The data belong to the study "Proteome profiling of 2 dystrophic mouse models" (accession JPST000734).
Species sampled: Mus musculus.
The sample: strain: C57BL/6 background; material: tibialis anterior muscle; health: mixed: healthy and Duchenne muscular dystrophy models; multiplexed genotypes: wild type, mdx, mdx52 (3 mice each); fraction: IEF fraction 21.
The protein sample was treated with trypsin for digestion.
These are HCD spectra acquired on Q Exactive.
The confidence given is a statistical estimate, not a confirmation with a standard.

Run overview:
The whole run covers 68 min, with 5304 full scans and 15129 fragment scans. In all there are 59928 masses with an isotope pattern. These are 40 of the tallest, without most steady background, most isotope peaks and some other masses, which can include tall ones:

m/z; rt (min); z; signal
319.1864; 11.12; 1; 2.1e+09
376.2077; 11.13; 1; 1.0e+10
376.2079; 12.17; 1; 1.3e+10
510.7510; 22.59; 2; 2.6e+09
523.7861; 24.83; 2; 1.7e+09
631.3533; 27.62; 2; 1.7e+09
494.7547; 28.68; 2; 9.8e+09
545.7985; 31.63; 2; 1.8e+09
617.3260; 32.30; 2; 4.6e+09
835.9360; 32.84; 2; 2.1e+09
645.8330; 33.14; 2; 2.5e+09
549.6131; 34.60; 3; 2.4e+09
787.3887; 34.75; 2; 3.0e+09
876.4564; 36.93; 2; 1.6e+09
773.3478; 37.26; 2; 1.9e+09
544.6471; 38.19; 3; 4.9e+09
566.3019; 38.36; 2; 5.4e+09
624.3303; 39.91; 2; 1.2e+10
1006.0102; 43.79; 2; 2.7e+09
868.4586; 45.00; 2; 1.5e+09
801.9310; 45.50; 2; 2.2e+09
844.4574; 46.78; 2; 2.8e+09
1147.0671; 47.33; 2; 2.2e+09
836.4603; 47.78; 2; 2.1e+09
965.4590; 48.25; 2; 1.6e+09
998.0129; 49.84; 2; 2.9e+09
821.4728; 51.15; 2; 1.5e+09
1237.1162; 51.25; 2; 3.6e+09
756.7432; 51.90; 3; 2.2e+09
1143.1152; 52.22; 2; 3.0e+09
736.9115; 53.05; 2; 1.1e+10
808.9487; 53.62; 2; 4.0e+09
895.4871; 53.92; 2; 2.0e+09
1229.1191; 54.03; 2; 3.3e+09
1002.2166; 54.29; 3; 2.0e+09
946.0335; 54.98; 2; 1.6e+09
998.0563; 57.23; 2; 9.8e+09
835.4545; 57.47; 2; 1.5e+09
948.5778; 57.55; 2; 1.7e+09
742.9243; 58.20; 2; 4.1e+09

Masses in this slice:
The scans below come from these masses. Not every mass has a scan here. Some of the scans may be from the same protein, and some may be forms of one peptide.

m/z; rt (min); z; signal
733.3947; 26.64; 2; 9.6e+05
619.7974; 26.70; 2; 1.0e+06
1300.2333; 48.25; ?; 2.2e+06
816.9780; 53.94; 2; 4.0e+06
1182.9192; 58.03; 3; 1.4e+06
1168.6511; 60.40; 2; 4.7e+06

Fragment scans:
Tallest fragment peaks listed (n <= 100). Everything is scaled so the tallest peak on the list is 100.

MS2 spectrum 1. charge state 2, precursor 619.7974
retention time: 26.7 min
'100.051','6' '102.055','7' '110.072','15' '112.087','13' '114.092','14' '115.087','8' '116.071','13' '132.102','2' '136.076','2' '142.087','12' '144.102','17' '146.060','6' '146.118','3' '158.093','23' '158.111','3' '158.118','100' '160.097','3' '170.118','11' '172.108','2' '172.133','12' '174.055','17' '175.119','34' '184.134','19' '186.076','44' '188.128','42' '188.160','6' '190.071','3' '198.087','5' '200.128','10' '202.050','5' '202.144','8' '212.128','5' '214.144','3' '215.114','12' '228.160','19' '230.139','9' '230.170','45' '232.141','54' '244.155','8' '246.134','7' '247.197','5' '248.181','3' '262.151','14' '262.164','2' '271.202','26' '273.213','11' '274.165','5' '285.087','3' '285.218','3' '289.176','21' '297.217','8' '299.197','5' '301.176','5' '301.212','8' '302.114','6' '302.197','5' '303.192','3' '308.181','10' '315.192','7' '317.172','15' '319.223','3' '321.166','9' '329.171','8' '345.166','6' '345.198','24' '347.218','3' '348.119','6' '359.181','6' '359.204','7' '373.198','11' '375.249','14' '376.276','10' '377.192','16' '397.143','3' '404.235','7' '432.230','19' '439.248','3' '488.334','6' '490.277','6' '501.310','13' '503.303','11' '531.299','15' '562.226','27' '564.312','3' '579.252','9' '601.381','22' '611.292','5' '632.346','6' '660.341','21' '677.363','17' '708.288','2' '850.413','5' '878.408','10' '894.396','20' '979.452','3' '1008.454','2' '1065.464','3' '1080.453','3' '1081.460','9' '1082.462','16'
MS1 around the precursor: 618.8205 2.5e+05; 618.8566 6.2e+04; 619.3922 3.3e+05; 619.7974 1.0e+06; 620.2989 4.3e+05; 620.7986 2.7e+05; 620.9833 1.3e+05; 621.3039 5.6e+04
ID: [+229.1629]-DSVEW[+31.9898]EGR (fairly high)
Fragment annotation: 102.06 imm E, 112.09 imm R-NH3, 158.09 y1-NH3, 175.12 y1, 215.11 y2-NH3, 230.17 cleaved tag, 232.14 y2, 345.20 b1, 404.24 a2, 432.23 b2, 503.30 a3, 531.30 b3, 562.23 y4-NH3, 579.25 y4, 632.35 a4, 660.34 b4, 850.41 a5, 878.41 b5, 894.40 y7

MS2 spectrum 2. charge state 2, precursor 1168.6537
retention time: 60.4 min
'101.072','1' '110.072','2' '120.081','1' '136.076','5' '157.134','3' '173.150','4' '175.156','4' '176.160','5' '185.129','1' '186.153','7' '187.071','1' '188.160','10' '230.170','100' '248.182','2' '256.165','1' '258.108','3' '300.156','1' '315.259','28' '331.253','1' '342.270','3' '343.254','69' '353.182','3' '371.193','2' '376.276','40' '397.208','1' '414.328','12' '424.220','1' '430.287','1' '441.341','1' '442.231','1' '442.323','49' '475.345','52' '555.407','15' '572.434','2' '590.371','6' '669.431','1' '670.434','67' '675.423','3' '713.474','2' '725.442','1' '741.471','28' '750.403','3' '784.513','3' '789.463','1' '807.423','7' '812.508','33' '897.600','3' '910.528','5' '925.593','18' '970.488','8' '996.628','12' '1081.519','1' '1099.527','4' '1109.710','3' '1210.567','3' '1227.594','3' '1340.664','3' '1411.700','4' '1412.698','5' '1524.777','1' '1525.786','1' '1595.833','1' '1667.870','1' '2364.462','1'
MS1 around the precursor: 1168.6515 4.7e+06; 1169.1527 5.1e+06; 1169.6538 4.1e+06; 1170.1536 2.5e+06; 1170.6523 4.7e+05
ID: [+229.1629]-LVLDAALALQEYGC[+57.0215]DVK[+229.1629] (high)
Fragment annotation: 101.07 imm Q, 136.08 imm Y, 157.13 AL-CO internal, 185.13 AL internal, 187.07 DA internal, 230.17 cleaved tag, 256.17 AAL internal, 258.11 QE internal, 300.16 LDA internal, 315.26 a1, 343.25 b1, 353.18 LQE-H2O internal, 371.19 LQE internal, 376.28 y1, 414.33 a2, 442.23 ALQE internal, 442.32 b2, 475.35 y2, 555.41 b3, 590.37 y3, 670.43 b4, 713.47 a5, 741.47 b5, 750.40 y4, 784.51 a6, 807.42 y5, 812.51 b6, 897.60 a7, 925.59 b7, 970.49 y6, 996.63 b8, 1081.52 y7-H2O, 1099.53 y7, 1109.71 b9, 1210.57 y8-NH3, 1227.59 y8, 1340.66 y9, 1411.70 y10, 1412.70 y10 M+1, 1595.83 y12

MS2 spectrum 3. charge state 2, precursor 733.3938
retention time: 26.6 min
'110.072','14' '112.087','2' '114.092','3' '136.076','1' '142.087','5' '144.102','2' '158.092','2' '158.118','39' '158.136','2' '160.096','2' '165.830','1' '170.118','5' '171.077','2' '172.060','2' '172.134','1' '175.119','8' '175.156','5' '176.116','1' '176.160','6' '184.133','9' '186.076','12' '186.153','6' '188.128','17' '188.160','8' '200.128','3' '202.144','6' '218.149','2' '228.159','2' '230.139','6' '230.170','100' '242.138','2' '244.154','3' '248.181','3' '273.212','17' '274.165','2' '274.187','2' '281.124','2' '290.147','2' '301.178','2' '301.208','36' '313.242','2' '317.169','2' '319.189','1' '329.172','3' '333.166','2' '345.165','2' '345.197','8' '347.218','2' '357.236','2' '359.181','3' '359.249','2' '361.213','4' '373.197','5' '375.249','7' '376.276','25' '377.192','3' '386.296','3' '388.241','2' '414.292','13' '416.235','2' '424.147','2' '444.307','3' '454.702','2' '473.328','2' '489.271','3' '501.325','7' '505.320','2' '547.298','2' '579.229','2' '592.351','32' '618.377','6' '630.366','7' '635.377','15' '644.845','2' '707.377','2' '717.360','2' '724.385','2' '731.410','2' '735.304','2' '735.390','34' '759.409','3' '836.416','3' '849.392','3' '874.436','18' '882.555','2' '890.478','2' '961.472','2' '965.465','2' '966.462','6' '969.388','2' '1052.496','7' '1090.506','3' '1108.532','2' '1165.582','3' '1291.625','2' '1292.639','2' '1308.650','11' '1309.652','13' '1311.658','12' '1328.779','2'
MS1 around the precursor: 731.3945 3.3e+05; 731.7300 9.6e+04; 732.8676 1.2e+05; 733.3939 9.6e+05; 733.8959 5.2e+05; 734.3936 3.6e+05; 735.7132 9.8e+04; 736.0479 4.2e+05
ID: [+229.1629]-ALSEEDSEK[+229.1629] (high)
Fragment annotation: 230.17 cleaved tag, 273.21 a1, 301.21 b1, 359.25 y1-NH3, 376.28 y1, 386.30 a2, 414.29 b2, 473.33 a3, 501.33 b3, 505.32 y2, 592.35 y3, 630.37 b4, 707.38 y4, 724.39 p-H2O^2+, 731.41 a5, 759.41 b5, 836.42 y5, 874.44 b6, 961.47 b7, 965.47 y6, 1052.50 y7, 1090.51 b8, 1165.58 y8

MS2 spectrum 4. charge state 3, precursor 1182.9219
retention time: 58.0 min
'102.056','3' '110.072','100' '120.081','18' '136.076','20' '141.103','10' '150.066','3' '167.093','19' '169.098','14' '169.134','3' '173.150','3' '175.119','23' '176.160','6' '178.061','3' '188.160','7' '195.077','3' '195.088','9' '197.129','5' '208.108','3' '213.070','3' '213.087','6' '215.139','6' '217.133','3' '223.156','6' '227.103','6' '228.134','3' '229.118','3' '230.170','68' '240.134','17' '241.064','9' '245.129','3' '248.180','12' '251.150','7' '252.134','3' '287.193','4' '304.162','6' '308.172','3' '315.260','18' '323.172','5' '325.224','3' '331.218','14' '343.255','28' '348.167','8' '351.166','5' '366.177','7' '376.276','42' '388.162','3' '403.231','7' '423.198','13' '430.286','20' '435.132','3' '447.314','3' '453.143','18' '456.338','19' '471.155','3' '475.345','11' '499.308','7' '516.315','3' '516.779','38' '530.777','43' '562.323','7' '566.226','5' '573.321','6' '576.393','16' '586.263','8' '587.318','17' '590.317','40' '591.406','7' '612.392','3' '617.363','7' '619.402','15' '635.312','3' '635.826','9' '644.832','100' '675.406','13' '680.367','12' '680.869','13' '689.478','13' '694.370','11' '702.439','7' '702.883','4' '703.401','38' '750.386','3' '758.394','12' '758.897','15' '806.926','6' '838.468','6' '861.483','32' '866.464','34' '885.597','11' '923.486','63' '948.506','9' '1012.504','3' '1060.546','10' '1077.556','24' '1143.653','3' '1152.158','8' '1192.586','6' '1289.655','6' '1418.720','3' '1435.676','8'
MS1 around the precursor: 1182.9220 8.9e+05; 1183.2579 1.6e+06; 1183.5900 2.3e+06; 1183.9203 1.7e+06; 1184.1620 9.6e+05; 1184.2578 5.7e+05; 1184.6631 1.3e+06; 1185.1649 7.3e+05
ID: [+229.1629]-TVC[+57.0215]IYGHLDVQPAALEDGWDSEPFTLVER (high)
Fragment annotation: 102.06 imm E, 110.07 imm H, 120.08 imm F, 136.08 imm Y, 141.10 PA-CO internal, 167.09 GH-CO internal, 169.10 PA internal, 175.12 y1, 195.09 GH internal, 197.13 TL-H2O internal, 215.14 TL internal, 217.13 PF-CO internal, 223.16 HL-CO internal, 227.10 EP internal, 228.13 VQ internal, 229.12 LD internal, 230.17 cleaved tag, 240.13 PAA internal, 245.13 PF internal, 251.15 HL internal, 304.16 y2, 308.17 GHL internal, 331.22 b1, 366.18 HLD internal, 403.23 y3, 423.20 GHLD internal, 430.29 b2, 516.32 y4, 530.78 b7^2+, 562.32 a3, 587.32 b8^2+, 590.32 b3, 617.36 y5, 635.83 b9-H2O^2+, 644.83 b9^2+, 675.41 a4, 694.37 b10^2+, 703.40 b4, 758.39 b11^2+, 758.90 b11^2+ M+1, 806.93 b12^2+, 838.47 a5, 861.48 y7, 866.46 b5, 923.49 b6, 1060.55 b7, 1077.56 y9, 1192.59 y10, 1435.68 y12

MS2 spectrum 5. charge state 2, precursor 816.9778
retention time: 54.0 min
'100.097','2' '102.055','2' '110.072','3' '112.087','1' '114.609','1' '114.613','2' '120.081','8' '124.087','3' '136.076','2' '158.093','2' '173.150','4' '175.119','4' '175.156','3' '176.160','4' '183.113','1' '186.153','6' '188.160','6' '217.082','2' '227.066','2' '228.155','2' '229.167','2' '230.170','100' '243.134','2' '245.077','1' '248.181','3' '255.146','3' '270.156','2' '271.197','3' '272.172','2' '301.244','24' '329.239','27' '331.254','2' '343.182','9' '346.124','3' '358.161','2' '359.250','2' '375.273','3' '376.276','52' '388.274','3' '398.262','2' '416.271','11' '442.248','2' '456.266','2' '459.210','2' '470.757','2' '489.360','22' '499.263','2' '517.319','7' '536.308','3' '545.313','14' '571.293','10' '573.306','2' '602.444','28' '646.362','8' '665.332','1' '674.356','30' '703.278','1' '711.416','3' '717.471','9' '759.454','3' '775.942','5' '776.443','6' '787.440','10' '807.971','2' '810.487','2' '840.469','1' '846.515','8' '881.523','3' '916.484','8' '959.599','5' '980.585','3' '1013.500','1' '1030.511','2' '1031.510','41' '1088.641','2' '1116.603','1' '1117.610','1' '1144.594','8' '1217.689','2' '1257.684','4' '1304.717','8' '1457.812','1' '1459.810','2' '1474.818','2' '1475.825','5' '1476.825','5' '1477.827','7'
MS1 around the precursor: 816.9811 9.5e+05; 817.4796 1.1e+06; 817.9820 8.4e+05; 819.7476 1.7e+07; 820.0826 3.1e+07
ID: [+229.1629]-VSELK[+100.0160]EELK[+229.1629] (low); or [+229.1629]-VSELEK[+100.0160]ELK[+229.1629] (low)
The peaks leave doubt about the order of one residue pair.
Fragment annotation for the leading candidate: 102.06 imm E, 230.17 cleaved tag, 301.24 a1, 329.24 b1, 359.25 y1-NH3, 376.28 y1, 388.27 a2, 398.26 b2-H2O, 416.27 b2, 489.36 y2, 517.32 a3, 536.31 y6-NH3^2+, 545.31 b3, 807.97 p-H2O^2+, 1088.64 y6, 1116.60 a7, 1117.61 a7 M+1, 1144.59 b7, 1217.69 y7, 1257.68 b8, 1304.72 y8

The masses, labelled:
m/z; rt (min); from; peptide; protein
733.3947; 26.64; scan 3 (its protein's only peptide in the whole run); [+229.1629]-ALSEEDSEK[+229.1629]; Zhx2 (rests on one peptide)
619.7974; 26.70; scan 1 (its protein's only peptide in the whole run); [+229.1629]-DSVEW[+31.9898]EGR; Elp5 (rests on one peptide)
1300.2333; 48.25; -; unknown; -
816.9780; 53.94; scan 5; [+229.1629]-VSELK[+100.0160]EELK[+229.1629] (only a guess); Hnrnpu, if the peptide is right
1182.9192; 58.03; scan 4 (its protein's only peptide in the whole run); [+229.1629]-TVC[+57.0215]IYGHLDVQPAALEDGWDSEPFTLVER; Cndp2 (rests on one peptide)
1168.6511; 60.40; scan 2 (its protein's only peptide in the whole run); [+229.1629]-LVLDAALALQEYGC[+57.0215]DVK[+229.1629]; Alg2 (rests on one peptide)